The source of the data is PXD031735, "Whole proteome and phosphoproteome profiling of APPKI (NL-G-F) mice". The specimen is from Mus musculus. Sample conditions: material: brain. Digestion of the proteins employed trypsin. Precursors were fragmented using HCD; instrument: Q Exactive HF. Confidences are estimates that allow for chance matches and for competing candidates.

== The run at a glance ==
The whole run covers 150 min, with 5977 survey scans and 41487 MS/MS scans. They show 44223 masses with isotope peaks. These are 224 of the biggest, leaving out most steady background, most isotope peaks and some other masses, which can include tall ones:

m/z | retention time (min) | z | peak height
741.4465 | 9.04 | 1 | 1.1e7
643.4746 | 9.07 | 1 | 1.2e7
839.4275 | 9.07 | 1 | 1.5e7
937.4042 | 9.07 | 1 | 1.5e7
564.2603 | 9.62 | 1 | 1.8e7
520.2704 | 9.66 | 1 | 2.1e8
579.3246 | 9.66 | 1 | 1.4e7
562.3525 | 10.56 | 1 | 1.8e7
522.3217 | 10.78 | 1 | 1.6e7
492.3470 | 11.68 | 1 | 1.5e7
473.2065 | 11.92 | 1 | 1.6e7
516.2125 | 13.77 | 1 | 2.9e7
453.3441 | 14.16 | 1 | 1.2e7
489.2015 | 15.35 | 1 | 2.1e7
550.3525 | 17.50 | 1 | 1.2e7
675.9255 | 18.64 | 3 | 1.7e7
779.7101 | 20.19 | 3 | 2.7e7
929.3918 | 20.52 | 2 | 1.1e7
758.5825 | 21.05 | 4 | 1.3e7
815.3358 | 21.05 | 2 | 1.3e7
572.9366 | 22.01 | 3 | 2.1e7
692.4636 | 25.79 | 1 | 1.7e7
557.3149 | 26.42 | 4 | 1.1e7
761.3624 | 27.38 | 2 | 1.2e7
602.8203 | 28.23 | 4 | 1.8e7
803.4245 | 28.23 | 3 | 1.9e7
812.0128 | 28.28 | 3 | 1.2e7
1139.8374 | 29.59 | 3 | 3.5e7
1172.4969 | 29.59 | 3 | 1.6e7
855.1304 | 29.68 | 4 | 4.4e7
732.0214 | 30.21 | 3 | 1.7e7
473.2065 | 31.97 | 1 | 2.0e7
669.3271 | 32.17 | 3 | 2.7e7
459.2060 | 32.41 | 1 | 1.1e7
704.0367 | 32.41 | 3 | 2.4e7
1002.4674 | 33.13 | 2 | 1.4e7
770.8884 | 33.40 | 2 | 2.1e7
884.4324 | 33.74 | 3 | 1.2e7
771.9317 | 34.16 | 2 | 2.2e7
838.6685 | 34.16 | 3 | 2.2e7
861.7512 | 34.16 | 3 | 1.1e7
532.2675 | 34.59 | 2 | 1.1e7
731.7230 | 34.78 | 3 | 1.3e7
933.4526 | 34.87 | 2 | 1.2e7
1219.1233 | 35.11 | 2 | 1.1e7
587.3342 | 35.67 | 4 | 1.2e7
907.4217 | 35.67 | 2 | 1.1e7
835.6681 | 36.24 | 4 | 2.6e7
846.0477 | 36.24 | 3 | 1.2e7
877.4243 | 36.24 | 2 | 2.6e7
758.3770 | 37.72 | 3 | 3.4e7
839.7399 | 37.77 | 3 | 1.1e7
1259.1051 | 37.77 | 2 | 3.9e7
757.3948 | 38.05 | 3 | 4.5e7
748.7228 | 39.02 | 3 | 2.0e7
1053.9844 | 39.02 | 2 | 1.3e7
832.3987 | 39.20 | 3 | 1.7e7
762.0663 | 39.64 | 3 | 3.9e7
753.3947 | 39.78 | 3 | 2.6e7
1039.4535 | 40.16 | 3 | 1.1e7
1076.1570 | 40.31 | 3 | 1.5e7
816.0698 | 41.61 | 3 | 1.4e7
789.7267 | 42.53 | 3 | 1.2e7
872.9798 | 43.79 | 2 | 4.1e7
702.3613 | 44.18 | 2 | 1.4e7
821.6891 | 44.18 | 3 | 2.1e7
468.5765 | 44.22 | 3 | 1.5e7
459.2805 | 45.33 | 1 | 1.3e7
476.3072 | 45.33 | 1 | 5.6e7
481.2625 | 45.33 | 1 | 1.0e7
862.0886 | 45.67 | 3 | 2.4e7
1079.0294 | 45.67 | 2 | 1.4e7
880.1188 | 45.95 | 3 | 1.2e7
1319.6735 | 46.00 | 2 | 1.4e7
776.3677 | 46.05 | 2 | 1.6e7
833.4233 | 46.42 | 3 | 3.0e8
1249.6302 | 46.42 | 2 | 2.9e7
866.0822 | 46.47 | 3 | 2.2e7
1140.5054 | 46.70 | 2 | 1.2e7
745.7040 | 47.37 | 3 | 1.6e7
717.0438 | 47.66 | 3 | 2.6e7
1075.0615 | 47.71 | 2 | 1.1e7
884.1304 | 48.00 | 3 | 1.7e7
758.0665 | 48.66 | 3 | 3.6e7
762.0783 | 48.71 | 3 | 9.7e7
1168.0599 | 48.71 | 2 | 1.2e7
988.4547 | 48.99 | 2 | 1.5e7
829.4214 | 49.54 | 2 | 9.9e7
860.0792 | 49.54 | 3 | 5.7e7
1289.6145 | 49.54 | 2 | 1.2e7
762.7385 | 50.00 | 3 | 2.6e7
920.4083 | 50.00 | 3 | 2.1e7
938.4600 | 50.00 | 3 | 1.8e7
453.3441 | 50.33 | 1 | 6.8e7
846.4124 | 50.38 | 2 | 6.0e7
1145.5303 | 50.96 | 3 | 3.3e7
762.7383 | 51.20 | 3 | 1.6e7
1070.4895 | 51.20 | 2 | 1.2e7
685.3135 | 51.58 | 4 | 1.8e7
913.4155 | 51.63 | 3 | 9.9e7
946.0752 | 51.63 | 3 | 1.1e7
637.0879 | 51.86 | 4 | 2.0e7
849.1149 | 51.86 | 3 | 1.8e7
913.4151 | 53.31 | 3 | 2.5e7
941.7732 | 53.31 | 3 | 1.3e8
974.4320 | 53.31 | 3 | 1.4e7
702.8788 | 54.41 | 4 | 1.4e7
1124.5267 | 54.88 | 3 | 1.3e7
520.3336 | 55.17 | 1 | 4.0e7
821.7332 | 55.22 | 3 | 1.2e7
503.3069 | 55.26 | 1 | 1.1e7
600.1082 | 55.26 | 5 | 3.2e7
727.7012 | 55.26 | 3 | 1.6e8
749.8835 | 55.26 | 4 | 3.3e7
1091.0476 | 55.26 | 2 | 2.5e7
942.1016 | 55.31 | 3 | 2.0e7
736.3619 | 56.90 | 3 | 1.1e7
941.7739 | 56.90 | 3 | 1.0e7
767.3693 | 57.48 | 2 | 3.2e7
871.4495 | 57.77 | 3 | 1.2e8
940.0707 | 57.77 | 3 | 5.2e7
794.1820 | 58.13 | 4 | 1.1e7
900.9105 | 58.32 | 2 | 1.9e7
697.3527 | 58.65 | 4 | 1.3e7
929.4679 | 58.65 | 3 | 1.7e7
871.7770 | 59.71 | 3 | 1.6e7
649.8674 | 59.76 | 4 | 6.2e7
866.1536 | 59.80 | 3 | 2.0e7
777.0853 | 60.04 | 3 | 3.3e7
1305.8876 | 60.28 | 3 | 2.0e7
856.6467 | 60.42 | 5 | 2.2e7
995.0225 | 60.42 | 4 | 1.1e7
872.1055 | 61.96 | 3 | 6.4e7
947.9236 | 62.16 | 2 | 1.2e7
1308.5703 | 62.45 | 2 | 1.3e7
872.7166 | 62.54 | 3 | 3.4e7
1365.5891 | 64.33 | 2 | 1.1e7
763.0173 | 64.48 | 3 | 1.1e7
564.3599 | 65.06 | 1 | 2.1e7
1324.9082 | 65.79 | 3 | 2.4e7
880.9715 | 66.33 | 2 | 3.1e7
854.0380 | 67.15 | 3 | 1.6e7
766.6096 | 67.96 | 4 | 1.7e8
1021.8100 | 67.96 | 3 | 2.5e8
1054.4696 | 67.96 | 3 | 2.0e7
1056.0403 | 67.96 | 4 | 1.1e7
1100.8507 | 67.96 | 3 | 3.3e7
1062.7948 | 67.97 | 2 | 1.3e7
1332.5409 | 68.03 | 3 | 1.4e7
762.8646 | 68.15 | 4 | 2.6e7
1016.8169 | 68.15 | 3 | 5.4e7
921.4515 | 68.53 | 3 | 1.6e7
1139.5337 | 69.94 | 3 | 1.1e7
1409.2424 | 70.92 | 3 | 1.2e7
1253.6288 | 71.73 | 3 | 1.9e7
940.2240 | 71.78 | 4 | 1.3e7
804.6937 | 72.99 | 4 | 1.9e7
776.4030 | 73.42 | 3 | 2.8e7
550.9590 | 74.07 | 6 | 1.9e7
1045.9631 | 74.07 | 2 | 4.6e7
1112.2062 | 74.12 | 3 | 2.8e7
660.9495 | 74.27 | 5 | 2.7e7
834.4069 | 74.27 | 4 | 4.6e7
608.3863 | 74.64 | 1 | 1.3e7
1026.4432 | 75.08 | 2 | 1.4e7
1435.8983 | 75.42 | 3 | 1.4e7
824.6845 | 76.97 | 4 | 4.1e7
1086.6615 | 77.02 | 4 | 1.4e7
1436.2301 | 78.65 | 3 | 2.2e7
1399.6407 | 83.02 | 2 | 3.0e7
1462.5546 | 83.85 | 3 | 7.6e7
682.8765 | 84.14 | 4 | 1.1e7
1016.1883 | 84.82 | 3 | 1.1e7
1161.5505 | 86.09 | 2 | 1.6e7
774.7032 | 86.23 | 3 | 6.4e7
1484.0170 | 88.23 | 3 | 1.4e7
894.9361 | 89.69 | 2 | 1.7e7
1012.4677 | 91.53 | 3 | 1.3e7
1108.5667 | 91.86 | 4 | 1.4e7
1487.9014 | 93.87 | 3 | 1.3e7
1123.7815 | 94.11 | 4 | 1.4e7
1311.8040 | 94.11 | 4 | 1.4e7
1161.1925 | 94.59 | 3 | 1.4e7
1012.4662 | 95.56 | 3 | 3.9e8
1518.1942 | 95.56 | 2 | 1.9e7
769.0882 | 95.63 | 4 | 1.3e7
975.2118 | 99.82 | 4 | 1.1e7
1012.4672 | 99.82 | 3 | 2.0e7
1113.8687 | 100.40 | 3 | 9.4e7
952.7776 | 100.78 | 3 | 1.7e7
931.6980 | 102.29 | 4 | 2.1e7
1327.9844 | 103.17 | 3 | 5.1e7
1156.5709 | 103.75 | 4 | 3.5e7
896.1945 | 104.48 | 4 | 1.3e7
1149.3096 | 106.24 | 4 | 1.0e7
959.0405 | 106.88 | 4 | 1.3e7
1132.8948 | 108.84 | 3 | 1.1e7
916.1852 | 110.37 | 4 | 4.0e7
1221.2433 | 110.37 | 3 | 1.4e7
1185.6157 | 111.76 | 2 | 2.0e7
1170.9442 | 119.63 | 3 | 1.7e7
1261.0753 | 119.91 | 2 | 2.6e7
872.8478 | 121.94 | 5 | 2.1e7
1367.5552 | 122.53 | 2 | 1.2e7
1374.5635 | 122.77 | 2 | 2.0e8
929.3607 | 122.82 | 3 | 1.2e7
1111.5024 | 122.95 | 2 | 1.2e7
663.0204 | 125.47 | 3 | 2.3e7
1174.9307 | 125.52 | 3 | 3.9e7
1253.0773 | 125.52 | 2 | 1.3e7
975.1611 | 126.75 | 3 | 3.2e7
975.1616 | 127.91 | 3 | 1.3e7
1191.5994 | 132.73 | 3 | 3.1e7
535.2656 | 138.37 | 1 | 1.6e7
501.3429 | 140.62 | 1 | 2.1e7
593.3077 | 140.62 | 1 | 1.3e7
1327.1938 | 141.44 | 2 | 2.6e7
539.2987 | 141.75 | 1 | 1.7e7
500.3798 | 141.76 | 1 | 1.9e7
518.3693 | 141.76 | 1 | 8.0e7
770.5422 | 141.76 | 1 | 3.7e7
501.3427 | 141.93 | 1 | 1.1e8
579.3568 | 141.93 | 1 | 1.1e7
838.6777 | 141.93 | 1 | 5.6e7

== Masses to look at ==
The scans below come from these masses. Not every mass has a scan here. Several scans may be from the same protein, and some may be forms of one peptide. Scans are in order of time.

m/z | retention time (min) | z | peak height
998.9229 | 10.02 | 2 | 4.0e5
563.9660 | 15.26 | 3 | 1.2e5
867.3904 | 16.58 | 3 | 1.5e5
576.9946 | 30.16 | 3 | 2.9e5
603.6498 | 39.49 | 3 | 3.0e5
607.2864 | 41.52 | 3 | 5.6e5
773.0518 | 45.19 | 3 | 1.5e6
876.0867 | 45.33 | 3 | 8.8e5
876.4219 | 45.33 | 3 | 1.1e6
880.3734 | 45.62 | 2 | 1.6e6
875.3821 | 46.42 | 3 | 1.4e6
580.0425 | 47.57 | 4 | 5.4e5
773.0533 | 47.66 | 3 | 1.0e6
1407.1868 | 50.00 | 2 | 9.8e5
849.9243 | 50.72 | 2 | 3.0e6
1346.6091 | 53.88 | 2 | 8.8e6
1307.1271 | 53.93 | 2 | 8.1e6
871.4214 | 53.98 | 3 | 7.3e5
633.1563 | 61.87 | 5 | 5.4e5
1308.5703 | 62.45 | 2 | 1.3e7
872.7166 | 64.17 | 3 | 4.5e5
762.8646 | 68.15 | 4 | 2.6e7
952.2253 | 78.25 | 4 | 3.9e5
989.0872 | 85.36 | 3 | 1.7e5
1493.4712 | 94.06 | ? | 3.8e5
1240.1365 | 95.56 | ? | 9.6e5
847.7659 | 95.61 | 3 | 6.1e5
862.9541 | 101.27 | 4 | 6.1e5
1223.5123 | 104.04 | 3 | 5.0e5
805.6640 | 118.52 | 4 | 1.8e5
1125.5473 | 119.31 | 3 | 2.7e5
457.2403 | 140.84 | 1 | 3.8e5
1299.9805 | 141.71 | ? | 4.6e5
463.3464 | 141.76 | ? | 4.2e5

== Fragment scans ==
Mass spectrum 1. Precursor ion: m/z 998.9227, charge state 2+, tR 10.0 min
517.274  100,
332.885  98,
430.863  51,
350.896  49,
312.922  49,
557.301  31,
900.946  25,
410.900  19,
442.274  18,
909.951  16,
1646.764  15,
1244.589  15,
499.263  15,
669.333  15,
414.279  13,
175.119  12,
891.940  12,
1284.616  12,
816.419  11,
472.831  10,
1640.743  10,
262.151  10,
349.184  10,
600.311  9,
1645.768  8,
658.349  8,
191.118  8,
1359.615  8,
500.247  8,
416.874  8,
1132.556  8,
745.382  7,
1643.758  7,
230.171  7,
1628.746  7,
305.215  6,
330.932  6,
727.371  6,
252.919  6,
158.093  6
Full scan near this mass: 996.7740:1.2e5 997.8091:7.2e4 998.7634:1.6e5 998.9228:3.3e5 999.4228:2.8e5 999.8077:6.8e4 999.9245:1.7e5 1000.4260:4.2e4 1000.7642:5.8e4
Call: (+304.21)-HDTSASTQS(+79.97)T(+79.97)PASSR [moderate]; else (+304.21)-HDTSAS(+79.97)TQST(+79.97)PASSR [very low]; else (+304.21)-HDTSAST(+79.97)QST(+79.97)PASSR [very low]
Same sequence; the site is what is uncertain.
Annotated peaks for the leading candidate: y1+ +R (175.119), y2+ +S (262.151), y3+ +S (349.184), y5+ +PA (517.274), b1+ +(+304.21)-H (442.274), b2+ +D (557.301), b3+ +T (658.349), b4+ +S (745.382), b5+ +A (816.419), b8+ +STQ (1132.556), y1-NH3+ (158.093), y5-H2O+ (499.263), y5-NH3+ (500.247), y6-H3PO4+ (600.311), b4-H2O+ (727.371), a1+ (414.279), intact tag (305.215)

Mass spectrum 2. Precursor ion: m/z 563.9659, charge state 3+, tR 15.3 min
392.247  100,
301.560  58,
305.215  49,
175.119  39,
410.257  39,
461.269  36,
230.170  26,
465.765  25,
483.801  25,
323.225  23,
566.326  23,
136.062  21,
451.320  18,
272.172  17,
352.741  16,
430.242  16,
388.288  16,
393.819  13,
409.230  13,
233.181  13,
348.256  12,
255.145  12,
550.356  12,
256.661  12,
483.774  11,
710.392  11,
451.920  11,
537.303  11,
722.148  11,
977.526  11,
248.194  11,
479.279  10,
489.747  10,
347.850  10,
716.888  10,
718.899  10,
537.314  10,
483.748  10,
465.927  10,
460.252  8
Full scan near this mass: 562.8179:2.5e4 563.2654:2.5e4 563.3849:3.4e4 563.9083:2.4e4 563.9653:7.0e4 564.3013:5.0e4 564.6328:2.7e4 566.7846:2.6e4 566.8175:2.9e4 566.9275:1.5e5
Call: (+304.21)-SS(+79.97)PQSDK(+304.21)PR [moderate]; else (+304.21)-SSPQS(+79.97)DK(+304.21)PR [very low]
Same sequence; the site is what is uncertain.
Annotated peaks for the leading candidate: y1+ +R (175.119), y2+ +P (272.172), y3++ +K(+304.21) (352.741), y4++ +D (410.257), y7++ +PQS (566.326), b1+ +(+304.21)-S (392.247), y2-NH3+ (255.145), b2-H3PO4+ (461.269), intact tag (305.215)

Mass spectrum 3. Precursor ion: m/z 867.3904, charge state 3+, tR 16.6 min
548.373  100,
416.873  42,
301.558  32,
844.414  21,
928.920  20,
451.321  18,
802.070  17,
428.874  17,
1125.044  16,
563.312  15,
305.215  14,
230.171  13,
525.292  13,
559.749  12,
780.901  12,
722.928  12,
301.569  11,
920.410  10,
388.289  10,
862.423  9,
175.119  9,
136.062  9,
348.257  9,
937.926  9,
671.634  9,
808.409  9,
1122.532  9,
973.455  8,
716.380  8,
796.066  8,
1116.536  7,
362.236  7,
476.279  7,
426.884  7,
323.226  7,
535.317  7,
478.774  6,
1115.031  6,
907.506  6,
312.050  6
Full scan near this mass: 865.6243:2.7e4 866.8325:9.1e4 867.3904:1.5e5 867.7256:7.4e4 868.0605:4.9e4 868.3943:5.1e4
Call: (+304.21)-GNSPS(+79.97)DES(+79.97)EERERDPK(+304.21) [high]
Annotated peaks: y1+ +K(+304.21) (451.321), y2+ +P (548.373), b1+ +(+304.21)-G (362.236), b2+ +N (476.279), b3+ +S (563.312), y9-H3PO4++ (716.380), y10-H3PO4++ (780.901), b6-H3PO4+ (844.414), b7-H3PO4+ (973.455), a3+ (535.317), intact tag (305.215)

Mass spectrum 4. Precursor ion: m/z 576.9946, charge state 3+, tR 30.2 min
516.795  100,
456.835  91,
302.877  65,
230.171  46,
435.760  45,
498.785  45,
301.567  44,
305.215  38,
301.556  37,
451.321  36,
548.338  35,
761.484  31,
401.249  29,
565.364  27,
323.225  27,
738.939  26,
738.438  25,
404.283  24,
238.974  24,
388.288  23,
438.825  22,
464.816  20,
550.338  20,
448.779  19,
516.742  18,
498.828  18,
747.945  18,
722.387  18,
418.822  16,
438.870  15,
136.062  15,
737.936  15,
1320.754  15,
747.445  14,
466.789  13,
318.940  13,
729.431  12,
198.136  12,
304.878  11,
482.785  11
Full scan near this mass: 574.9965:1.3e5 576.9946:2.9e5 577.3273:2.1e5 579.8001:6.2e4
Call: (+304.21)-VGSPRS(+79.97)PVNK(+304.21) [very high]
Annotated peaks: y1+ +K(+304.21) (451.321), y2+ +N (565.364), y4+ +PV (761.484), b1+ +(+304.21)-V (404.283), b3+ +GS (548.338), b5++ +PR (401.249), b6-H3PO4++ (435.760), intact tag (305.215)

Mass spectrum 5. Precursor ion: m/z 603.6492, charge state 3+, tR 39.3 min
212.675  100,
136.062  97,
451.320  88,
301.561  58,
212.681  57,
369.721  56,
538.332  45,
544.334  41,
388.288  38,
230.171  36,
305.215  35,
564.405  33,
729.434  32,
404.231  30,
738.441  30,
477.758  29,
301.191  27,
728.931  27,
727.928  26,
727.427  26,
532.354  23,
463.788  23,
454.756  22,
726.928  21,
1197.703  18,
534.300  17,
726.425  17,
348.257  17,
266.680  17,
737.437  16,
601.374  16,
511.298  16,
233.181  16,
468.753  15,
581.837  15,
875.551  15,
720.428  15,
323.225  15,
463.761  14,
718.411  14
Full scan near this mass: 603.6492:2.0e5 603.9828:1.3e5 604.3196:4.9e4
Call: (+304.21)-ARS(+79.97)HS(+79.97)ELLK(+304.21) [very high]
Annotated peaks: y1+ +K(+304.21) (451.320), y2+ +L (564.405), b2+ +(+304.21)-AR (532.354), b2++ (266.680), y5-H3PO4+ (875.551), b3-H3PO4+ (601.374), b3-H3PO4++ (301.191), b4-H3PO4+ (738.441), b4-H3PO4++ (369.721), a1+ (348.257), intact tag (305.215)

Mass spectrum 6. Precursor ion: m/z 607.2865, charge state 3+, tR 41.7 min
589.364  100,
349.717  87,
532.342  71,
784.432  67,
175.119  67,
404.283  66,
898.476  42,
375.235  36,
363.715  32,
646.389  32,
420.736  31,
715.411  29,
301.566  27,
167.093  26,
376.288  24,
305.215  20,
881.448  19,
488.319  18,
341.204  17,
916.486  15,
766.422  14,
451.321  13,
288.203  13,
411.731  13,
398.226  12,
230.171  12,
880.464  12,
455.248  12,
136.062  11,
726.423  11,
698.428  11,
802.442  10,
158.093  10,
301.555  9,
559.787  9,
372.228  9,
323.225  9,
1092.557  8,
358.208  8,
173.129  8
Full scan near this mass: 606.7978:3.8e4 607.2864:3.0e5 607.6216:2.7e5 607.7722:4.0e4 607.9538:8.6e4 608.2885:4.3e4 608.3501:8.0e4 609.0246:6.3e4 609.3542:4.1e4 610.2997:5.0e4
Call: (+304.21)-VQGHNS(+79.97)S(+79.97)GTLSIR [low]; else (+304.21)-VQGHNS(+79.97)SGT(+79.97)LSIR [low]
Same sequence; the site is what is uncertain.
Annotated peaks for the leading candidate: y1+ +R (175.119), y2+ +I (288.203), y3+ +S (375.235), y4+ +L (488.319), y6+ +GT (646.389), b1+ +(+304.21)-V (404.283), b2+ +Q (532.342), b3+ +G (589.364), b4+ +H (726.423), b4++ (363.715), b5++ +N (420.736), y1-NH3+ (158.093), y3-NH3+ (358.208), y7-H3PO4+ (715.411), b5-H2O++ (411.731), b6-H3PO4++ (455.248), a1+ (376.288), a4+ (698.428), intact tag (305.215)

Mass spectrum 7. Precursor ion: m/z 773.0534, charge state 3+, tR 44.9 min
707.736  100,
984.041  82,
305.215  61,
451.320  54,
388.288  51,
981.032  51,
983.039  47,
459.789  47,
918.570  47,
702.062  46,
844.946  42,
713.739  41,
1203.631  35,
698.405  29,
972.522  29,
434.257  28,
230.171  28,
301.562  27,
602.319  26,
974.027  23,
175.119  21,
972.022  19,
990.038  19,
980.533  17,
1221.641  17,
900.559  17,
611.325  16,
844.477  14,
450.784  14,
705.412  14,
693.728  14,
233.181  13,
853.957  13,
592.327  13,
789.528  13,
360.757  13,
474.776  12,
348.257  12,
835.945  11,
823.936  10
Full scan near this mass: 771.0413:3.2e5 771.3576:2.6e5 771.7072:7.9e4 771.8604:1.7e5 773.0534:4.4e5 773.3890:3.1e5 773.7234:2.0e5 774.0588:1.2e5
Call: (+304.21)-ESALSRAS(+79.97)DES(+79.97)LRK(+304.21) [moderate]; else (+304.21)-ESALS(+79.97)RASDES(+79.97)LRK(+304.21) [very low]
Same sequence; the site is what is uncertain.
Annotated peaks for the leading candidate: y1+ +K(+304.21) (451.320), y3++ +LR (360.757), b1+ +(+304.21)-E (434.257), b3+ +SA (592.327), b4+ +L (705.412), b6++ +SR (474.776), y4-H3PO4+ (789.528), y5-H3PO4+ (918.570), y5-H3PO4++ (459.789), b9-H3PO4+ (1203.631), b9-H3PO4++ (602.319), intact tag (305.215)

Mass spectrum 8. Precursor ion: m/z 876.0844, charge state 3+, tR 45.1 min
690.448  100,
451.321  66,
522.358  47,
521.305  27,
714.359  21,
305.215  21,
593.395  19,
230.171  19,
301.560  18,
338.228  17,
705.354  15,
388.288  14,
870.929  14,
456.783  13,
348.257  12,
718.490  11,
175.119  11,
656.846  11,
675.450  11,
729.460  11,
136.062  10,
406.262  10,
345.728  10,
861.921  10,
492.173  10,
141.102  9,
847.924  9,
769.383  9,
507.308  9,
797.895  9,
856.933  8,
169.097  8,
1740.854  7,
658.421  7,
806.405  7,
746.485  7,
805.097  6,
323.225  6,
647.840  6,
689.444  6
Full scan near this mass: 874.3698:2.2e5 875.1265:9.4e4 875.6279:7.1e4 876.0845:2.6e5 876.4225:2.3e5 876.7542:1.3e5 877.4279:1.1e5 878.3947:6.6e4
Call: (+304.21)-TLRAPS(+79.97)ESS(+79.97)DDQGQPAAK(+304.21) [low]; else (+304.21)-TLRAPS(+79.97)ES(+79.97)SDDQGQPAAK(+304.21) [low]
Same sequence; the site is what is uncertain.
Annotated peaks for the leading candidate: y1+ +K(+304.21) (451.321), y2+ +A (522.358), y3+ +A (593.395), y4+ +P (690.448), y4++ (345.728), b1+ +(+304.21)-T (406.262), b3+ +LR (675.450), b3++ (338.228), b4+ +A (746.485), b3-NH3+ (658.421), b4-NH3+ (729.460), b6-H3PO4++ (456.783), b7-H3PO4++ (521.305), a4+ (718.490), int. AP-CO (141.102), int. AP (169.097), intact tag (305.215)

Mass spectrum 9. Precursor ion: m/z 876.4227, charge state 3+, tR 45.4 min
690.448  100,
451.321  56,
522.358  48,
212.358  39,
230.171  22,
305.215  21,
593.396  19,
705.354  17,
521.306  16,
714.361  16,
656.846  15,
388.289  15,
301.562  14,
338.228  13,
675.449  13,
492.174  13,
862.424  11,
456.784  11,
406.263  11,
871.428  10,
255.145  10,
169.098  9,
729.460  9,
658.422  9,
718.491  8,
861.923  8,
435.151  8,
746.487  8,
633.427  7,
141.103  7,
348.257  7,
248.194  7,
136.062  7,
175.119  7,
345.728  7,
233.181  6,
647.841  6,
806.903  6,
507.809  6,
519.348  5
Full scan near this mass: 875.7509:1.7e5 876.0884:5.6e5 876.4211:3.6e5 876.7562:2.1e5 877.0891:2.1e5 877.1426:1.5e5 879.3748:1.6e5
Call: (+304.21)-TLRAPS(+79.97)ESS(+79.97)DDQGQPAAK(+304.21) picked at isotope +1 [low]; else (+304.21)-TLRAPS(+79.97)ES(+79.97)SDDQGQPAAK(+304.21) picked at isotope +1 [low]
Same sequence; the site is what is uncertain.
Annotated peaks for the leading candidate: y1+ +K(+304.21) (451.321), y2+ +A (522.358), y3+ +A (593.396), y4+ +P (690.448), y4++ (345.728), b1+ +(+304.21)-T (406.263), b2+ +L (519.348), b3+ +R (675.449), b3++ (338.228), b4+ +A (746.487), b3-NH3+ (658.422), b4-NH3+ (729.460), b6-H3PO4++ (456.784), b7-H3PO4++ (521.306), a4+ (718.491), int. AP-CO (141.103), int. AP (169.098), intact tag (305.215)

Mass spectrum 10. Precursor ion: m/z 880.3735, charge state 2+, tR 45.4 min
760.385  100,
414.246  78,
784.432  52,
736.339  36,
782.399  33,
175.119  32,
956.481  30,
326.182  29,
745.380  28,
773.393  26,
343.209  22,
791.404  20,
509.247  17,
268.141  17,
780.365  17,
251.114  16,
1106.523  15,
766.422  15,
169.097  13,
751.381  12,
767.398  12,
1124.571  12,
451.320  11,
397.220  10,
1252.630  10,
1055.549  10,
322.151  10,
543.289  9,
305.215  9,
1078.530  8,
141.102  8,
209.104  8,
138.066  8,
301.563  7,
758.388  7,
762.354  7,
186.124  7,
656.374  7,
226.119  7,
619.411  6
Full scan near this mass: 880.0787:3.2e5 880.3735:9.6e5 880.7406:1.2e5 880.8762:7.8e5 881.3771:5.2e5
Call: (+42.01)-S(+79.97)RATS(+79.97)VGDQLEAPAR [high]; else (+42.01)-S(+79.97)RAT(+79.97)SVGDQLEAPAR [very low]
Same sequence; the site is what is uncertain.
Annotated peaks for the leading candidate: y1+ +R (175.119), y3+ +PA (343.209), y4+ +A (414.246), y5+ +E (543.289), y6+ +L (656.374), y7+ +Q (784.432), y9+ +GD (956.481), y10+ +V (1055.549), y3-NH3+ (326.182), y4-NH3+ (397.220), y7-H2O+ (766.422), y7-NH3+ (767.398), y11-H3PO4+ (1124.571), b2-H3PO4+ (268.141), int. AP-CO (141.102), int. AP (169.097)

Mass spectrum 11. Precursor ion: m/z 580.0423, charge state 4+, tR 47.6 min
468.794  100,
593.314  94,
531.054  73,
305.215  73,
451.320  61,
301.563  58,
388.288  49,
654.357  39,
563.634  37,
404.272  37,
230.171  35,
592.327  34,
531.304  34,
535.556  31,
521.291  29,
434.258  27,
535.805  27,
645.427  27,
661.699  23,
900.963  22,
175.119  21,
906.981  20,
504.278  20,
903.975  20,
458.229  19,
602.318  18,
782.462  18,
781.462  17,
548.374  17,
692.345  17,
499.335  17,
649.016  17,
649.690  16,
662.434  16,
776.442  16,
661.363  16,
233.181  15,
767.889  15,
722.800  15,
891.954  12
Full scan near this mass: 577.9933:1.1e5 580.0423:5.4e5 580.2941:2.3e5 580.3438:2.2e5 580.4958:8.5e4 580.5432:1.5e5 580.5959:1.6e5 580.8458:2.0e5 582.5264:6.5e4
Call: (+304.21)-ESALS(+79.97)RAS(+79.97)DESLRK(+304.21) [moderate]; else (+304.21)-ESALS(+79.97)RASDES(+79.97)LRK(+304.21) [very low]
Same sequence; the site is what is uncertain.
Annotated peaks for the leading candidate: y1+ +K(+304.21) (451.320), y4++ +SLR (404.272), y5++ +E (468.794), b1+ +(+304.21)-E (434.258), b2+ +S (521.291), b3+ +A (592.327), intact tag (305.215)

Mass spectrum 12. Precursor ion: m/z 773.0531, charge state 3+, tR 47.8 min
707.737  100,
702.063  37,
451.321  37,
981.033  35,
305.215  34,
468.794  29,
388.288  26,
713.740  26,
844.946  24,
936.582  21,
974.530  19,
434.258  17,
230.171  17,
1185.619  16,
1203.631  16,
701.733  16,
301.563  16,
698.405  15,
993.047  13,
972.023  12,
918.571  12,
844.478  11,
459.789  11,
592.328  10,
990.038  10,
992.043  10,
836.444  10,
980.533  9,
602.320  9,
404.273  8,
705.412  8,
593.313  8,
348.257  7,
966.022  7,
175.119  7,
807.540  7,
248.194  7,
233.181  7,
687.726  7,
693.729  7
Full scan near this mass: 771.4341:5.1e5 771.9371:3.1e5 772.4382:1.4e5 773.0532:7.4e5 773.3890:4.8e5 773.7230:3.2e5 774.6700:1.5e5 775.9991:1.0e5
Call: (+304.21)-ESALS(+79.97)RAS(+79.97)DESLRK(+304.21) [moderate]; else (+304.21)-ESALS(+79.97)RASDES(+79.97)LRK(+304.21) [very low]
Same sequence; the site is what is uncertain.
Annotated peaks for the leading candidate: y1+ +K(+304.21) (451.321), y4+ +SLR (807.540), y4++ (404.273), y5+ +E (936.582), y5++ (468.794), b1+ +(+304.21)-E (434.258), b3+ +SA (592.328), b4+ +L (705.412), y5-H2O+ (918.571), y5-H2O++ (459.789), intact tag (305.215)

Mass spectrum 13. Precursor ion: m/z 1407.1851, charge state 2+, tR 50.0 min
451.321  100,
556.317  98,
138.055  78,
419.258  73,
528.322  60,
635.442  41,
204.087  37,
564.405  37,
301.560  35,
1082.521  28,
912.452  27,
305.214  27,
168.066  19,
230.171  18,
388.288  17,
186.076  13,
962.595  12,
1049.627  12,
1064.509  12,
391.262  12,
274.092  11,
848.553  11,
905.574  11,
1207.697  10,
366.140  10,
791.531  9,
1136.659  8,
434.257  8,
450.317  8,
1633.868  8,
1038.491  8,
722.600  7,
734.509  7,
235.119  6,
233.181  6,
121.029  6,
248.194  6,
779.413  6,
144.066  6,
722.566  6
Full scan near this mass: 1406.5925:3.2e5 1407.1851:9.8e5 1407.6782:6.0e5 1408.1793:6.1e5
Call: (+304.21)-NHPGSDTS(+79.97)PEAEASSGGGGVALK(+304.21) [low]; else (+304.21)-NHPGSDT(+79.97)SPEAEASSGGGGVALK(+304.21) [very low]
Same sequence; the site is what is uncertain.
Annotated peaks for the leading candidate: y1+ +K(+304.21) (451.321), y2+ +L (564.405), y3+ +A (635.442), y4+ +V (734.509), y5+ +G (791.531), y6+ +G (848.553), y7+ +G (905.574), y8+ +G (962.595), y9+ +S (1049.627), y10+ +S (1136.659), y11+ +A (1207.697), y15+ (1633.868), b1+ +(+304.21)-N (419.258), b2+ +H (556.317), b6+ (912.452), b5-H2O+ (779.413), b8-H3PO4+ (1082.521), a1+ (391.262), a2+ (528.322), int. HP (235.119), intact tag (305.214)

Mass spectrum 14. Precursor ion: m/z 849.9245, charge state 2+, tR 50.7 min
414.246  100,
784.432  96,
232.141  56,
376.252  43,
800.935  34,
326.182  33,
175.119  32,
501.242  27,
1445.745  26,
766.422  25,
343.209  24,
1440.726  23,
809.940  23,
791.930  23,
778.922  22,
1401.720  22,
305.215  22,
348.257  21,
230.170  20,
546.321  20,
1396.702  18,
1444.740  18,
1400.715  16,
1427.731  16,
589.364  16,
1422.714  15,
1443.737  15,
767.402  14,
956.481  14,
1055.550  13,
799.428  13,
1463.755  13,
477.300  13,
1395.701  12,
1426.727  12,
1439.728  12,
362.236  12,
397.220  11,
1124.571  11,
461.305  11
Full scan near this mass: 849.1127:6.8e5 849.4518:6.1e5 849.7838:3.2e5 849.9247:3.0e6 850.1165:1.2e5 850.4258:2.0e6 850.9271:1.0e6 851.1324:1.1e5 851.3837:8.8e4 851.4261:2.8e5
Relative to scan 10, this peptide measures about 60.90 Da lighter. Shared peaks include scan 10's y1+, y3+, y4+, y7+, y9+ and y10+.
Call: (+304.21)-ATS(+79.97)VGDQLEAPAR [very high]
Annotated peaks: y1+ +R (175.119), y3+ +PA (343.209), y4+ +A (414.246), y7+ +QLE (784.432), y9+ +GD (956.481), y10+ +V (1055.550), b1+ +(+304.21)-A (376.252), b2+ +T (477.300), y3-NH3+ (326.182), y4-NH3+ (397.220), y7-H2O+ (766.422), y7-NH3+ (767.402), y11-H3PO4+ (1124.571), b3-H3PO4+ (546.321), a1+ (348.257), p-H3PO4++ (800.935), intact tag (305.215)

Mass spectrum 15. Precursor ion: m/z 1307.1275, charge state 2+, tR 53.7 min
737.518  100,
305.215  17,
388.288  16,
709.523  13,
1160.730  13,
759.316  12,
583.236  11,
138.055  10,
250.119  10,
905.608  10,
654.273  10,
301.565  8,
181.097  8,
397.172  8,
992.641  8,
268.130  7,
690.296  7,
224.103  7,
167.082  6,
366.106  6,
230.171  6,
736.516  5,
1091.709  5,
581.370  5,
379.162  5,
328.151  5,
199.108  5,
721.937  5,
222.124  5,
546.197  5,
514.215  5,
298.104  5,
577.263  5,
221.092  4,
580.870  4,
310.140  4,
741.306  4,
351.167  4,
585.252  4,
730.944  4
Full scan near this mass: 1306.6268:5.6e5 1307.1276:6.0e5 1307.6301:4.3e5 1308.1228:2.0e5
Call: (+304.21)-K(+304.21)PASVS(+79.97)PTTPTS(+79.97)PTEGEAS picked at isotope +1 [low]; else (+304.21)-K(+304.21)PASVS(+79.97)PTT(+79.97)PTSPTEGEAS picked at isotope +1 [very low]
Same sequence; the site is what is uncertain.
Annotated peaks for the leading candidate: y7+ (690.296), b1+ +(+304.21)-K(+304.21) (737.518), b3+ +PA (905.608), b4+ +S (992.641), b5+ +V (1091.709), y8-H3PO4+ (759.316), b6-H3PO4+ (1160.730), a1+ (709.523), int. PT-H2O (181.097), int. PT (199.108), int. PTE-H2O (310.140), int. PTE (328.151), int. S(+79.97)PT (366.106), int. PTEGE (514.215), int. PTEGEA (585.252), intact tag (305.215)

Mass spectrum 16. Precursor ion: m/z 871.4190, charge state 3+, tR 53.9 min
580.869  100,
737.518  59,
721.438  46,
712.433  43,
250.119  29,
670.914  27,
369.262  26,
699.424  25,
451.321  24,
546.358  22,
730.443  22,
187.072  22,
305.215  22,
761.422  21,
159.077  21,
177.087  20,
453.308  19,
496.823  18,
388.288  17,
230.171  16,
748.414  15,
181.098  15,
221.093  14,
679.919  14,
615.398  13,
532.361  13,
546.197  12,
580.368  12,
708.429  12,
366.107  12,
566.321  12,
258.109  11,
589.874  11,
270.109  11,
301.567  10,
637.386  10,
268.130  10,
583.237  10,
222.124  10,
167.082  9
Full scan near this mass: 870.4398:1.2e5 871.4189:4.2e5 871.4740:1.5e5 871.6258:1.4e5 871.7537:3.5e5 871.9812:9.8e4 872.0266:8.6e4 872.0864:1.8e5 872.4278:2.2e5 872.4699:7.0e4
Call: (+304.21)-K(+304.21)PASVS(+79.97)PTTPTS(+79.97)PTEGEAS [low]; else (+304.21)-K(+304.21)PASVS(+79.97)PTTPTSPT(+79.97)EGEAS [very low]; else (+304.21)-K(+304.21)PASVS(+79.97)PTTPT(+79.97)SPTEGEAS [very low]
Same sequence; the site is what is uncertain.
Annotated peaks for the leading candidate: y2+ +AS (177.087), b1+ +(+304.21)-K(+304.21) (737.518), b1++ (369.262), b3++ +PA (453.308), b4++ +S (496.823), b5++ +V (546.358), y2-H2O+ (159.077), b6-H3PO4++ (580.869), b8-H3PO4++ (679.919), b9-H3PO4++ (730.443), int. GEA (258.109), int. S(+79.97)PT (366.107), intact tag (305.215)

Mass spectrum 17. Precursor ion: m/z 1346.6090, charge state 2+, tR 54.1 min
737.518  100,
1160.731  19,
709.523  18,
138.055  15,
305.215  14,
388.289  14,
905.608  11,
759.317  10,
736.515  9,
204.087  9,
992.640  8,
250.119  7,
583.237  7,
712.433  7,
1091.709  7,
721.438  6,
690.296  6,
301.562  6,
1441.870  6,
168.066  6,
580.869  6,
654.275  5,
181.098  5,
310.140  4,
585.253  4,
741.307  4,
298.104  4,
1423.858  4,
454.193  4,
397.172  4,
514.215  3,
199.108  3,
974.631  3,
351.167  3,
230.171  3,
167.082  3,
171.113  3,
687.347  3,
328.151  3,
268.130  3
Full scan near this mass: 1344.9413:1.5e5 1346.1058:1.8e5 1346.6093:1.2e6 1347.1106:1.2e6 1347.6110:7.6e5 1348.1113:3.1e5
Call: (+304.21)-K(+304.21)PASVS(+79.97)PTT(+79.97)PTS(+79.97)PTEGEAS [low]; else (+304.21)-K(+304.21)PASVS(+79.97)PT(+79.97)TPTS(+79.97)PTEGEAS [very low]; else (+304.21)-K(+304.21)PASVS(+79.97)PTTPT(+79.97)S(+79.97)PTEGEAS [very low]
Same sequence; the site is what is uncertain.
Annotated peaks for the leading candidate: y7+ (690.296), b1+ +(+304.21)-K(+304.21) (737.518), b3+ +PA (905.608), b4+ +S (992.640), b5+ +V (1091.709), y8-H3PO4+ (759.317), b4-H2O+ (974.631), b6-H3PO4+ (1160.731), a1+ (709.523), int. PT-CO (171.113), int. PT-H2O (181.098), int. PT (199.108), int. PTE-H2O (310.140), int. PTE (328.151), int. PTEGE (514.215), int. PTEGEA (585.253), intact tag (305.215)

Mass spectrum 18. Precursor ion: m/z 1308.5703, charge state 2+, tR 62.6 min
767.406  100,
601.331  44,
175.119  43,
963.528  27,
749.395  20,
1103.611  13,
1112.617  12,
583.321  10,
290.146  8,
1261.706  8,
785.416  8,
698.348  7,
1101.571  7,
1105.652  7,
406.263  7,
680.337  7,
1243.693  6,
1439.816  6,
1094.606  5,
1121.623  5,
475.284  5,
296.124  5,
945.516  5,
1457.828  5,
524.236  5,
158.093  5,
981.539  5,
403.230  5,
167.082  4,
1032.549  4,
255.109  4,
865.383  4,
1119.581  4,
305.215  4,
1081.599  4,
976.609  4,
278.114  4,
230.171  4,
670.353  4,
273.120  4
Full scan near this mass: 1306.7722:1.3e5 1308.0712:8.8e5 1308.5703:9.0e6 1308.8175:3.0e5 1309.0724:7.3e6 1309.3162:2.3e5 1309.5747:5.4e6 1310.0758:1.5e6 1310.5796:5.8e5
Call: (+304.21)-TS(+79.97)S(+79.97)K(+304.21)ESS(+79.97)PVPS(+79.97)PTLDR [low]; else (+304.21)-TS(+79.97)SK(+304.21)ES(+79.97)S(+79.97)PVPS(+79.97)PTLDR [very low]; else (+304.21)-TSS(+79.97)K(+304.21)ES(+79.97)S(+79.97)PVPS(+79.97)PTLDR [very low]; else (+304.21)-TS(+79.97)S(+79.97)K(+304.21)ES(+79.97)SPVPS(+79.97)PTLDR [very low]
Same sequence; the site is what is uncertain.
Annotated peaks for the leading candidate: y1+ +R (175.119), y2+ +D (290.146), y3+ +L (403.230), y5+ +PT (601.331), y7+ +PS(+79.97) (865.383), b1+ +(+304.21)-T (406.263), y1-NH3+ (158.093), y2-NH3+ (273.120), y5-H2O+ (583.321), y6-H3PO4+ (670.353), y7-H3PO4+ (767.406), y9-H3PO4+ (963.528), b2-H3PO4+ (475.284), intact tag (305.215)

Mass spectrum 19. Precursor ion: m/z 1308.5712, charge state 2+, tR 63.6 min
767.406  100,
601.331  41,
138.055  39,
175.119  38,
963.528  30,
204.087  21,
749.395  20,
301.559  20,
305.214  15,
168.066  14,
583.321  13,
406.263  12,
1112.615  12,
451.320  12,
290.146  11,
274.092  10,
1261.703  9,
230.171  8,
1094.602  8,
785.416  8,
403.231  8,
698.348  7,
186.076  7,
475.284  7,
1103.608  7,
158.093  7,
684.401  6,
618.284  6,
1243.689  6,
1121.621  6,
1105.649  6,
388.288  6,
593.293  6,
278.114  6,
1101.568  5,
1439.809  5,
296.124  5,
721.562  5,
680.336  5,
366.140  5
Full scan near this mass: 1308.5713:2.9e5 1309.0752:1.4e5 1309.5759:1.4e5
Call: (+304.21)-TS(+79.97)S(+79.97)K(+304.21)ESS(+79.97)PVPS(+79.97)PTLDR [very low]; else (+304.21)-TS(+79.97)SK(+304.21)ES(+79.97)S(+79.97)PVPS(+79.97)PTLDR [very low]; else (+304.21)-TSS(+79.97)K(+304.21)ES(+79.97)S(+79.97)PVPS(+79.97)PTLDR [very low]; else (+304.21)-TS(+79.97)S(+79.97)K(+304.21)ES(+79.97)SPVPS(+79.97)PTLDR [very low]
Same sequence; the site is what is uncertain.
Annotated peaks for the leading candidate: y1+ +R (175.119), y2+ +D (290.146), y3+ +L (403.231), y5+ +PT (601.331), b1+ +(+304.21)-T (406.263), y1-NH3+ (158.093), y5-H2O+ (583.321), y7-H3PO4+ (767.406), y9-H3PO4+ (963.528), b2-H3PO4+ (475.284), intact tag (305.214)

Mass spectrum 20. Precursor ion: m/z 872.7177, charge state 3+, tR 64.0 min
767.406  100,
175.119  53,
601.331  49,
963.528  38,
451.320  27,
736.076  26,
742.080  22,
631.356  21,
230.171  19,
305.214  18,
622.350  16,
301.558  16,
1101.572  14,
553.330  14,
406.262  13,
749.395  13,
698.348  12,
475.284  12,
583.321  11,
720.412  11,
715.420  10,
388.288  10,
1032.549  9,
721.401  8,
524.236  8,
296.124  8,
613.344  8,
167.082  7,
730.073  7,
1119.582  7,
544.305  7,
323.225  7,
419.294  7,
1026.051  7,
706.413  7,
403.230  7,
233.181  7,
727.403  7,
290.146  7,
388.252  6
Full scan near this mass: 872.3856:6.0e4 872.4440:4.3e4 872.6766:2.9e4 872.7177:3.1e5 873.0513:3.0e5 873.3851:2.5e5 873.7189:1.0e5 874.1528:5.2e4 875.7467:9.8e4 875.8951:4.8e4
Call: (+304.21)-TS(+79.97)SK(+304.21)ES(+79.97)S(+79.97)PVPS(+79.97)PTLDR [very low]; else (+304.21)-TS(+79.97)S(+79.97)K(+304.21)ESS(+79.97)PVPS(+79.97)PTLDR [very low]; else (+304.21)-TSS(+79.97)K(+304.21)ES(+79.97)S(+79.97)PVPS(+79.97)PTLDR [very low]; else (+304.21)-TS(+79.97)S(+79.97)K(+304.21)ES(+79.97)SPVPS(+79.97)PTLDR [very low]
Same sequence; the site is what is uncertain.
Annotated peaks for the leading candidate: y1+ +R (175.119), y2+ +D (290.146), y3+ +L (403.230), y5+ +PT (601.331), b1+ +(+304.21)-T (406.262), y5-H2O+ (583.321), y7-H3PO4+ (767.406), y9-H3PO4+ (963.528), b2-H3PO4+ (475.284), intact tag (305.214)

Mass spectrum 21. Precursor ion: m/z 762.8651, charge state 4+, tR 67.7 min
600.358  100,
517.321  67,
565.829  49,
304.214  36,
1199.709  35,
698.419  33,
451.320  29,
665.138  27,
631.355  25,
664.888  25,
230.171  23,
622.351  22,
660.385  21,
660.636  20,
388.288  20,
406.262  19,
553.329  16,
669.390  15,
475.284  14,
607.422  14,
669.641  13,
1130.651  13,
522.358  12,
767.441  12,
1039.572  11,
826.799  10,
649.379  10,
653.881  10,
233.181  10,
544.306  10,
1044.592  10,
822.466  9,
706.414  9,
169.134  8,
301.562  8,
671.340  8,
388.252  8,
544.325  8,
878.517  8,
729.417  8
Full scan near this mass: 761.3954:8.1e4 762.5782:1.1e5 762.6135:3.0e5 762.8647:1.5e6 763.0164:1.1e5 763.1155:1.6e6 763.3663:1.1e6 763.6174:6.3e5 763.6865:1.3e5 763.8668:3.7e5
Call: (+304.21)-TS(+79.97)S(+79.97)K(+304.21)ESS(+79.97)PVPS(+79.97)PTLDRK(+304.21) [very low]; else (+304.21)-TS(+79.97)SK(+304.21)ES(+79.97)S(+79.97)PVPS(+79.97)PTLDRK(+304.21) [very low]; else (+304.21)-TSS(+79.97)K(+304.21)ES(+79.97)S(+79.97)PVPS(+79.97)PTLDRK(+304.21) [very low]
Same sequence; the site is what is uncertain.
Annotated peaks for the leading candidate: y1+ +K(+304.21) (451.320), y2+ +R (607.422), y2++ (304.214), y6++ (517.321), b1+ +(+304.21)-T (406.262), y8-H3PO4+ (1199.709), y8-H3PO4++ (600.358), y10-H3PO4++ (698.419), b2-H3PO4+ (475.284)

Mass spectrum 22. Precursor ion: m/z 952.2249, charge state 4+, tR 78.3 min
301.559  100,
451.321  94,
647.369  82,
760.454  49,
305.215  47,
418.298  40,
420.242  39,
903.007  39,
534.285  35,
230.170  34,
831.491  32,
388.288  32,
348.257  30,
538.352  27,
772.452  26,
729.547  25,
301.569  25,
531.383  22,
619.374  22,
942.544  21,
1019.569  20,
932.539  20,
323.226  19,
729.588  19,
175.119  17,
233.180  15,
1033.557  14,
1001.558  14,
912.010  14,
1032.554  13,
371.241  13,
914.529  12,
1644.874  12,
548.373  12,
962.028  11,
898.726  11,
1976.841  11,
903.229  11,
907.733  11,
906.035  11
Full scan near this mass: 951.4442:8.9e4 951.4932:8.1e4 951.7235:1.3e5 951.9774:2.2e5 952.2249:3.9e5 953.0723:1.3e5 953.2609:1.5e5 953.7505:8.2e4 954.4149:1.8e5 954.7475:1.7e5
Call: (+304.21)-DNIIATSPVDS(+79.97)NHQQATLLSHTSSS(+79.97)QRK(+304.21) picked at isotope +2 [very low]; else (+304.21)-DNIIATSPVDSNHQQATLLS(+79.97)HTSSS(+79.97)QRK(+304.21) picked at isotope +2 [very low]; else (+304.21)-DNIIATSPVDS(+79.97)NHQQATLLS(+79.97)HTSSSQRK(+304.21) picked at isotope +2 [very low]; else (+304.21)-DNIIATSPVDSNHQQATLLSHTSS(+79.97)S(+79.97)QRK(+304.21) picked at isotope +2 [very low]
Same sequence; the site is what is uncertain.
Annotated peaks for the leading candidate: y1+ +K(+304.21) (451.321), b1+ +(+304.21)-D (420.242), b2+ +N (534.285), b3+ +I (647.369), b4+ +I (760.454), b5+ +A (831.491), b6+ +T (932.539), b7+ +S (1019.569), b6-H2O+ (914.529), b7-H2O+ (1001.558), a3+ (619.374), intact tag (305.215)

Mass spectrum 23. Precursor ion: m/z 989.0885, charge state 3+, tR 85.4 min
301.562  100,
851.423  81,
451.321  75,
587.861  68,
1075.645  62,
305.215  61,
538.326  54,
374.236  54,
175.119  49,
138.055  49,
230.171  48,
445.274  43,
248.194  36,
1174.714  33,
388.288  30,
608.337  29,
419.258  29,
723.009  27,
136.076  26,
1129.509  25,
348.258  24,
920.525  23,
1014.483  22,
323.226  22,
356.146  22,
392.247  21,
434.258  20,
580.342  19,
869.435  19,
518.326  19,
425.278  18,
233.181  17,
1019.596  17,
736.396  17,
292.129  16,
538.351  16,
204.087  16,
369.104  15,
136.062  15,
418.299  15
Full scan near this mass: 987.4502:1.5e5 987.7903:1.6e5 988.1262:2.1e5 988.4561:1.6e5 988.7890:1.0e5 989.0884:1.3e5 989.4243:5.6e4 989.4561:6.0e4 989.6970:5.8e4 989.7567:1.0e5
Call: (+304.21)-S(+79.97)AYQDYDS(+79.97)DS(+79.97)DVPEELK(+304.21)R [moderate]; else (+304.21)-S(+79.97)AYQDY(+79.97)DS(+79.97)DSDVPEELK(+304.21)R [very low]
Same sequence; the site is what is uncertain.
Annotated peaks for the leading candidate: y1+ +R (175.119), y4++ +ELK(+304.21) (425.278), y6+ +PE (1075.645), y6++ (538.326), y7+ +V (1174.714), y7++ (587.861), b2-H3PO4+ (445.274), b3-H3PO4+ (608.337), b4-H3PO4+ (736.396), b5-H3PO4+ (851.423), b6-H3PO4+ (1014.483), b7-H3PO4+ (1129.509), int. PEE (356.146), Imm-Y (136.076), intact tag (305.215)

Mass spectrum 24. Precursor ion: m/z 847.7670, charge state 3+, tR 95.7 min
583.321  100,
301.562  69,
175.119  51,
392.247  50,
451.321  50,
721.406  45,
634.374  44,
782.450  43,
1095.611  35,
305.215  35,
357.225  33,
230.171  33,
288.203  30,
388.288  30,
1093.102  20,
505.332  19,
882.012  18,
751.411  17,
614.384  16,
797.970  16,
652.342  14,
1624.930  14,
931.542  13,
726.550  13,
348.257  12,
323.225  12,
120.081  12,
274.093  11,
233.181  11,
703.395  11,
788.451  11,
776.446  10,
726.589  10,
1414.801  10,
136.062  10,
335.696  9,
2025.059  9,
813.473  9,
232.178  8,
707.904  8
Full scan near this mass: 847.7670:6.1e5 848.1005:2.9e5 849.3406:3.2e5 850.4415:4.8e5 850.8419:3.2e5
Call: (+304.21)-SLESPLSSGK(+304.21)VS(+79.97)PES(+79.97)IR [very high]
Annotated peaks: y1+ +R (175.119), y2+ +I (288.203), b1+ +(+304.21)-S (392.247), b2+ +L (505.332), b3+ +E (634.374), b4+ +S (721.406), b6+ +PL (931.542), b10++ (797.970), y3-H3PO4+ (357.225), y5-H3PO4+ (583.321), b4-H2O+ (703.395), b12-H3PO4++ (882.012), intact tag (305.215)

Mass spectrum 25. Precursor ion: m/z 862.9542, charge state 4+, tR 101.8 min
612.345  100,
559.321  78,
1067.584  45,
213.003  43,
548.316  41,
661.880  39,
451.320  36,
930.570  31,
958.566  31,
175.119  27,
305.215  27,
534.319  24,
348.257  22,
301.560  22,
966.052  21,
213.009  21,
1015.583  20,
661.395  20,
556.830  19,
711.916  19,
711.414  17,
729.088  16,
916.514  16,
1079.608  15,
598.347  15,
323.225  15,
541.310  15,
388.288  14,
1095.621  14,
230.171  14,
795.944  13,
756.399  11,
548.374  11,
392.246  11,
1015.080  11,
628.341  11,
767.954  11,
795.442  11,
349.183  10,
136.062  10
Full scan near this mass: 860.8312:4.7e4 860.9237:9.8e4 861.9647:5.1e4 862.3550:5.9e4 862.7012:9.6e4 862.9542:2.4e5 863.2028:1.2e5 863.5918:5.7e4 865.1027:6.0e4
Call: (+304.21)-RAEPSLHQVVLQPSRLS(+79.97)PLTQS(+79.97)PLSSR picked at isotope +1 [moderate]; else (+304.21)-RAEPSLHQVVLQPS(+79.97)RLSPLTQS(+79.97)PLSSR picked at isotope +1 [very low]
Same sequence; the site is what is uncertain.
Annotated peaks for the leading candidate: y1+ +R (175.119), y3+ +SS (349.183), y5+ +PL (559.321), b3+ +(+304.21)-RAE (661.395), b6+ +PSL (958.566), b7+ +H (1095.621), b7++ (548.316), b8++ +Q (612.345), b9++ +V (661.880), b10++ +V (711.414), b11++ +L (767.954), y5-H2O+ (541.310), y6-H3PO4+ (628.341), y7-H3PO4+ (756.399), y10-H3PO4+ (1067.584), a6+ (930.570), intact tag (305.215), b10++ 13C (711.916)

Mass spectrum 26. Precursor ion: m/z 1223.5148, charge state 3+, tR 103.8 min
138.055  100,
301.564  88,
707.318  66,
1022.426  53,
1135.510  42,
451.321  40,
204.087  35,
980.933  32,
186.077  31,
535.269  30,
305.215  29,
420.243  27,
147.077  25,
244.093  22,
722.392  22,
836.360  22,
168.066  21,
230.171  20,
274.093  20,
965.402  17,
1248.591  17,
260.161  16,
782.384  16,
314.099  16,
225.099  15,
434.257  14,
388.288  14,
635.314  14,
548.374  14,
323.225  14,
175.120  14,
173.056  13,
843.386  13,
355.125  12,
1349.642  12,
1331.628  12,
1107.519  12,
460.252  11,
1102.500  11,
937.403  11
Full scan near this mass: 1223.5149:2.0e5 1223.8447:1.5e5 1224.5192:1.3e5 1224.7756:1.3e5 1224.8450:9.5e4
Call: (+304.21)-DDGDEEGLLTHSEEELEHS(+79.97)QDTDAEDGALQ [low]; else (+304.21)-DDGDEEGLLTHSEEELEHSQDT(+79.97)DAEDGALQ [very low]; else (+304.21)-DDGDEEGLLTHS(+79.97)EEELEHSQDTDAEDGALQ [very low]
Same sequence; the site is what is uncertain.
Annotated peaks for the leading candidate: y1+ +Q (147.077), y2+ +L (260.161), b1+ +(+304.21)-D (420.243), b2+ +D (535.269), b4+ +GD (707.318), b5+ +E (836.360), b6+ +E (965.402), b7+ +G (1022.426), b8+ +L (1135.510), b9+ +L (1248.591), b10+ +T (1349.642), b15++ (980.933), b10-H2O+ (1331.628), a6+ (937.403), a8+ (1107.519), int. DGA (244.093), intact tag (305.215)

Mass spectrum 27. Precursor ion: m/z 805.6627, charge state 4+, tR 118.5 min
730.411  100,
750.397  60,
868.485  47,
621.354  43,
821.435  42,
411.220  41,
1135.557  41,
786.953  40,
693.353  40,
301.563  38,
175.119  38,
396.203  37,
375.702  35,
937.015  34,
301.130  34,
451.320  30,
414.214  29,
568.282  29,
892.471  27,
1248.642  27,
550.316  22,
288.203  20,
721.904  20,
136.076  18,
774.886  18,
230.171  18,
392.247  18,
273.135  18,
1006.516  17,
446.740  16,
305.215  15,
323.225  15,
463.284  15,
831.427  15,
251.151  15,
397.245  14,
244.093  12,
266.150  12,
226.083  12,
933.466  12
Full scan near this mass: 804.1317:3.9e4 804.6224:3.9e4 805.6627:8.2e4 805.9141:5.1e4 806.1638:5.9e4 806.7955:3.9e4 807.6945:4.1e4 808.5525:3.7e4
Call: (+304.21)-SASAEAANEIHYIPSVLIGGHGRES(+79.97)LR picked at isotope +1 [moderate]; else (+304.21)-SASAEAANEIHYIPS(+79.97)VLIGGHGRESLR picked at isotope +1 [very low]
Same sequence; the site is what is uncertain.
Annotated peaks for the leading candidate: y1+ +R (175.119), y2+ +L (288.203), b1+ +(+304.21)-S (392.247), b2+ +A (463.284), b3+ +S (550.316), b4+ +A (621.354), b5+ +E (750.397), b6+ +A (821.435), b7+ +A (892.471), b8+ +N (1006.516), b9+ +E (1135.557), b10+ +I (1248.642), b11++ +H (693.353), b12++ +Y (774.886), b13++ +I (831.427), y14-H3PO4++ (730.411), y15-H3PO4++ (786.953), y16-H3PO4++ (868.485), y17-H3PO4++ (937.015), int. NE-H2O (226.083), int. NE (244.093), int. IH (251.151), int. HY-CO (273.135), int. HY (301.130), int. IPSV (397.245), int. IHY (414.214), Imm-Y (136.076), intact tag (305.215)

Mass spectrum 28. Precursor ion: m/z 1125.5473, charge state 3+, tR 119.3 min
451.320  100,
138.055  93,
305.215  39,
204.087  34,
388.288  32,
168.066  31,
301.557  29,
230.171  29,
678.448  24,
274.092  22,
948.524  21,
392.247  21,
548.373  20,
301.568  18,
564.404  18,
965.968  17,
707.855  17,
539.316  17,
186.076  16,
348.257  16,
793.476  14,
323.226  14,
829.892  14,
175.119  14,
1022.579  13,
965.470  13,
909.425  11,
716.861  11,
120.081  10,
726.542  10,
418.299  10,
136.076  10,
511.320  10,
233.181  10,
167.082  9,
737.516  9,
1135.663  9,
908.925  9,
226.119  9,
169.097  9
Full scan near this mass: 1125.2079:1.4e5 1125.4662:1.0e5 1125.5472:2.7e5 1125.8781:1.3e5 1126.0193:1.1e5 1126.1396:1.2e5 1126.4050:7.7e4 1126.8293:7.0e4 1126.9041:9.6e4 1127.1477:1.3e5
Call: (+304.21)-SFPSRS(+79.97)PSQGDEDS(+79.97)ALILTQDNLK(+304.21) picked at isotope +1 [moderate]; else (+304.21)-SFPS(+79.97)RSPSQGDEDS(+79.97)ALILTQDNLK(+304.21) picked at isotope +1 [very low]
Same sequence; the site is what is uncertain.
Annotated peaks for the leading candidate: y1+ +K(+304.21) (451.320), y2+ +L (564.404), y3+ +N (678.448), y4+ +D (793.476), y6+ +TQ (1022.579), y7+ +L (1135.663), b1+ +(+304.21)-S (392.247), b2+ +F (539.316), b6-H3PO4+ (948.524), b11-H3PO4++ (716.861), a2+ (511.320), Imm-F (120.081), intact tag (305.215)

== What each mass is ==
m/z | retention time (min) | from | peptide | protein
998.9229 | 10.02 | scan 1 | (+304.21)-HDTSASTQS(+79.97)T(+79.97)PASSR (site uncertain) | Sptbn1
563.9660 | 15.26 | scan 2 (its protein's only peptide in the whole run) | (+304.21)-SS(+79.97)PQSDK(+304.21)PR (site uncertain) | Dab1 (rests on one peptide)
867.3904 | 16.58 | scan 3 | (+304.21)-GNSPS(+79.97)DES(+79.97)EERERDPK(+304.21) | Astn1
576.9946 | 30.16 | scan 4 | (+304.21)-VGSPRS(+79.97)PVNK(+304.21) | Astn1
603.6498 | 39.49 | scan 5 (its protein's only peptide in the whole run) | (+304.21)-ARS(+79.97)HS(+79.97)ELLK(+304.21) | Cacng3 (rests on one peptide)
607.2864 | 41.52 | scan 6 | (+304.21)-VQGHNS(+79.97)S(+79.97)GTLSIR (site uncertain) | Astn1
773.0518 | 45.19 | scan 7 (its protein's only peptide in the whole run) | (+304.21)-ESALSRAS(+79.97)DES(+79.97)LRK(+304.21) (site uncertain) | Slc20a2 (rests on one peptide)
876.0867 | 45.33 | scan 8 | (+304.21)-TLRAPS(+79.97)ESS(+79.97)DDQGQPAAK(+304.21) (site uncertain) | Igsf9b
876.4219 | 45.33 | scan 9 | (+304.21)-TLRAPS(+79.97)ESS(+79.97)DDQGQPAAK(+304.21) picked at isotope +1 (site uncertain) | Igsf9b
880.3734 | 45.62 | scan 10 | (+42.01)-S(+79.97)RATS(+79.97)VGDQLEAPAR (site uncertain) | Atp8a2
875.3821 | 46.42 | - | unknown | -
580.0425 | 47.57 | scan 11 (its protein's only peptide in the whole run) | (+304.21)-ESALS(+79.97)RAS(+79.97)DESLRK(+304.21) (site uncertain) | Slc20a2 (rests on one peptide)
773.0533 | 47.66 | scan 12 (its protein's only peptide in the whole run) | (+304.21)-ESALS(+79.97)RAS(+79.97)DESLRK(+304.21) (site uncertain) | Slc20a2 (rests on one peptide)
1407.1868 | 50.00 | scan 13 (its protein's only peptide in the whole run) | (+304.21)-NHPGSDTS(+79.97)PEAEASSGGGGVALK(+304.21) (site uncertain) | Slc7a8 (rests on one peptide)
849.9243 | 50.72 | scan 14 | (+304.21)-ATS(+79.97)VGDQLEAPAR | Atp8a2
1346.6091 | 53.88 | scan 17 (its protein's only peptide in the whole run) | (+304.21)-K(+304.21)PASVS(+79.97)PTT(+79.97)PTS(+79.97)PTEGEAS (uncertain) | Dync1li1, if the peptide is right (rests on one peptide)
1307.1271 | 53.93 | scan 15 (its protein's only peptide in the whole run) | (+304.21)-K(+304.21)PASVS(+79.97)PTTPTS(+79.97)PTEGEAS picked at isotope +1 (uncertain) | Dync1li1, if the peptide is right (rests on one peptide)
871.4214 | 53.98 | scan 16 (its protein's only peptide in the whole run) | (+304.21)-K(+304.21)PASVS(+79.97)PTTPTS(+79.97)PTEGEAS (uncertain) | Dync1li1, if the peptide is right (rests on one peptide)
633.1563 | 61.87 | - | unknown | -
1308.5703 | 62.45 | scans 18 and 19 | (+304.21)-TS(+79.97)S(+79.97)K(+304.21)ESS(+79.97)PVPS(+79.97)PTLDR (site uncertain) | Sptbn1
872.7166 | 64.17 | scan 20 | (+304.21)-TS(+79.97)SK(+304.21)ES(+79.97)S(+79.97)PVPS(+79.97)PTLDR (site uncertain) | Sptbn1
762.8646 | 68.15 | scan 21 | (+304.21)-TS(+79.97)S(+79.97)K(+304.21)ESS(+79.97)PVPS(+79.97)PTLDRK(+304.21) (only a guess) | Sptbn1, if the peptide is right
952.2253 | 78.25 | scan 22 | (+304.21)-DNIIATSPVDS(+79.97)NHQQATLLSHTSSS(+79.97)QRK(+304.21) picked at isotope +2 (only a guess) | Astn1, if the peptide is right
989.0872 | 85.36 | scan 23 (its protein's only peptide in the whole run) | (+304.21)-S(+79.97)AYQDYDS(+79.97)DS(+79.97)DVPEELK(+304.21)R (uncertain) | Vps50, if the peptide is right (rests on one peptide)
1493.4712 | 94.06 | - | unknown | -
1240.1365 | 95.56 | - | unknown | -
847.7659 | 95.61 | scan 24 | (+304.21)-SLESPLSSGK(+304.21)VS(+79.97)PES(+79.97)IR | Igsf9b
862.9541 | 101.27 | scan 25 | (+304.21)-RAEPSLHQVVLQPSRLS(+79.97)PLTQS(+79.97)PLSSR picked at isotope +1 (site uncertain) | Igsf9b
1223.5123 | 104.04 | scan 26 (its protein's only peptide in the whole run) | (+304.21)-DDGDEEGLLTHSEEELEHS(+79.97)QDTDAEDGALQ (site uncertain) | Raly (rests on one peptide)
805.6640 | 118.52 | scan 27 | (+304.21)-SASAEAANEIHYIPSVLIGGHGRES(+79.97)LR picked at isotope +1 (site uncertain) | Astn1
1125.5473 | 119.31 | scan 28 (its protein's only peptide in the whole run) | (+304.21)-SFPSRS(+79.97)PSQGDEDS(+79.97)ALILTQDNLK(+304.21) picked at isotope +1 (uncertain) | Mtmr7, if the peptide is right (rests on one peptide)
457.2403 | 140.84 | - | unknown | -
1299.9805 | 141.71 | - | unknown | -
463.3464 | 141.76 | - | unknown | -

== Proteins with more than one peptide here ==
- Scans 1, 18, 19 and 20: 2 peptides of Spectrin beta chain, non-erythrocytic 1 (Sptbn1, Q62261). These scans cover residues 2158-2173 and 2310-2324 of its 2363 residues. Scan 21 may belong here too.
- Scans 3, 4, 6 and 27: 4 peptides of Astrotactin-1 (Astn1, Q61137). These scans cover residues 192-218, 222-234, 374-383 and 899-914 of its 1302 residues. Scan 22 may belong here too.
- Scans 8, 9, 24 and 25: 3 peptides of Protein turtle homolog B (Igsf9b, E9PZ19). These scans cover residues 772-806 and 1186-1212 of its 1328 residues.
- Scans 10 and 14: 2 peptides of Phospholipid-transporting ATPase IB (Atp8a2, P98200). These scans cover residues 2-16 of its 1148 residues.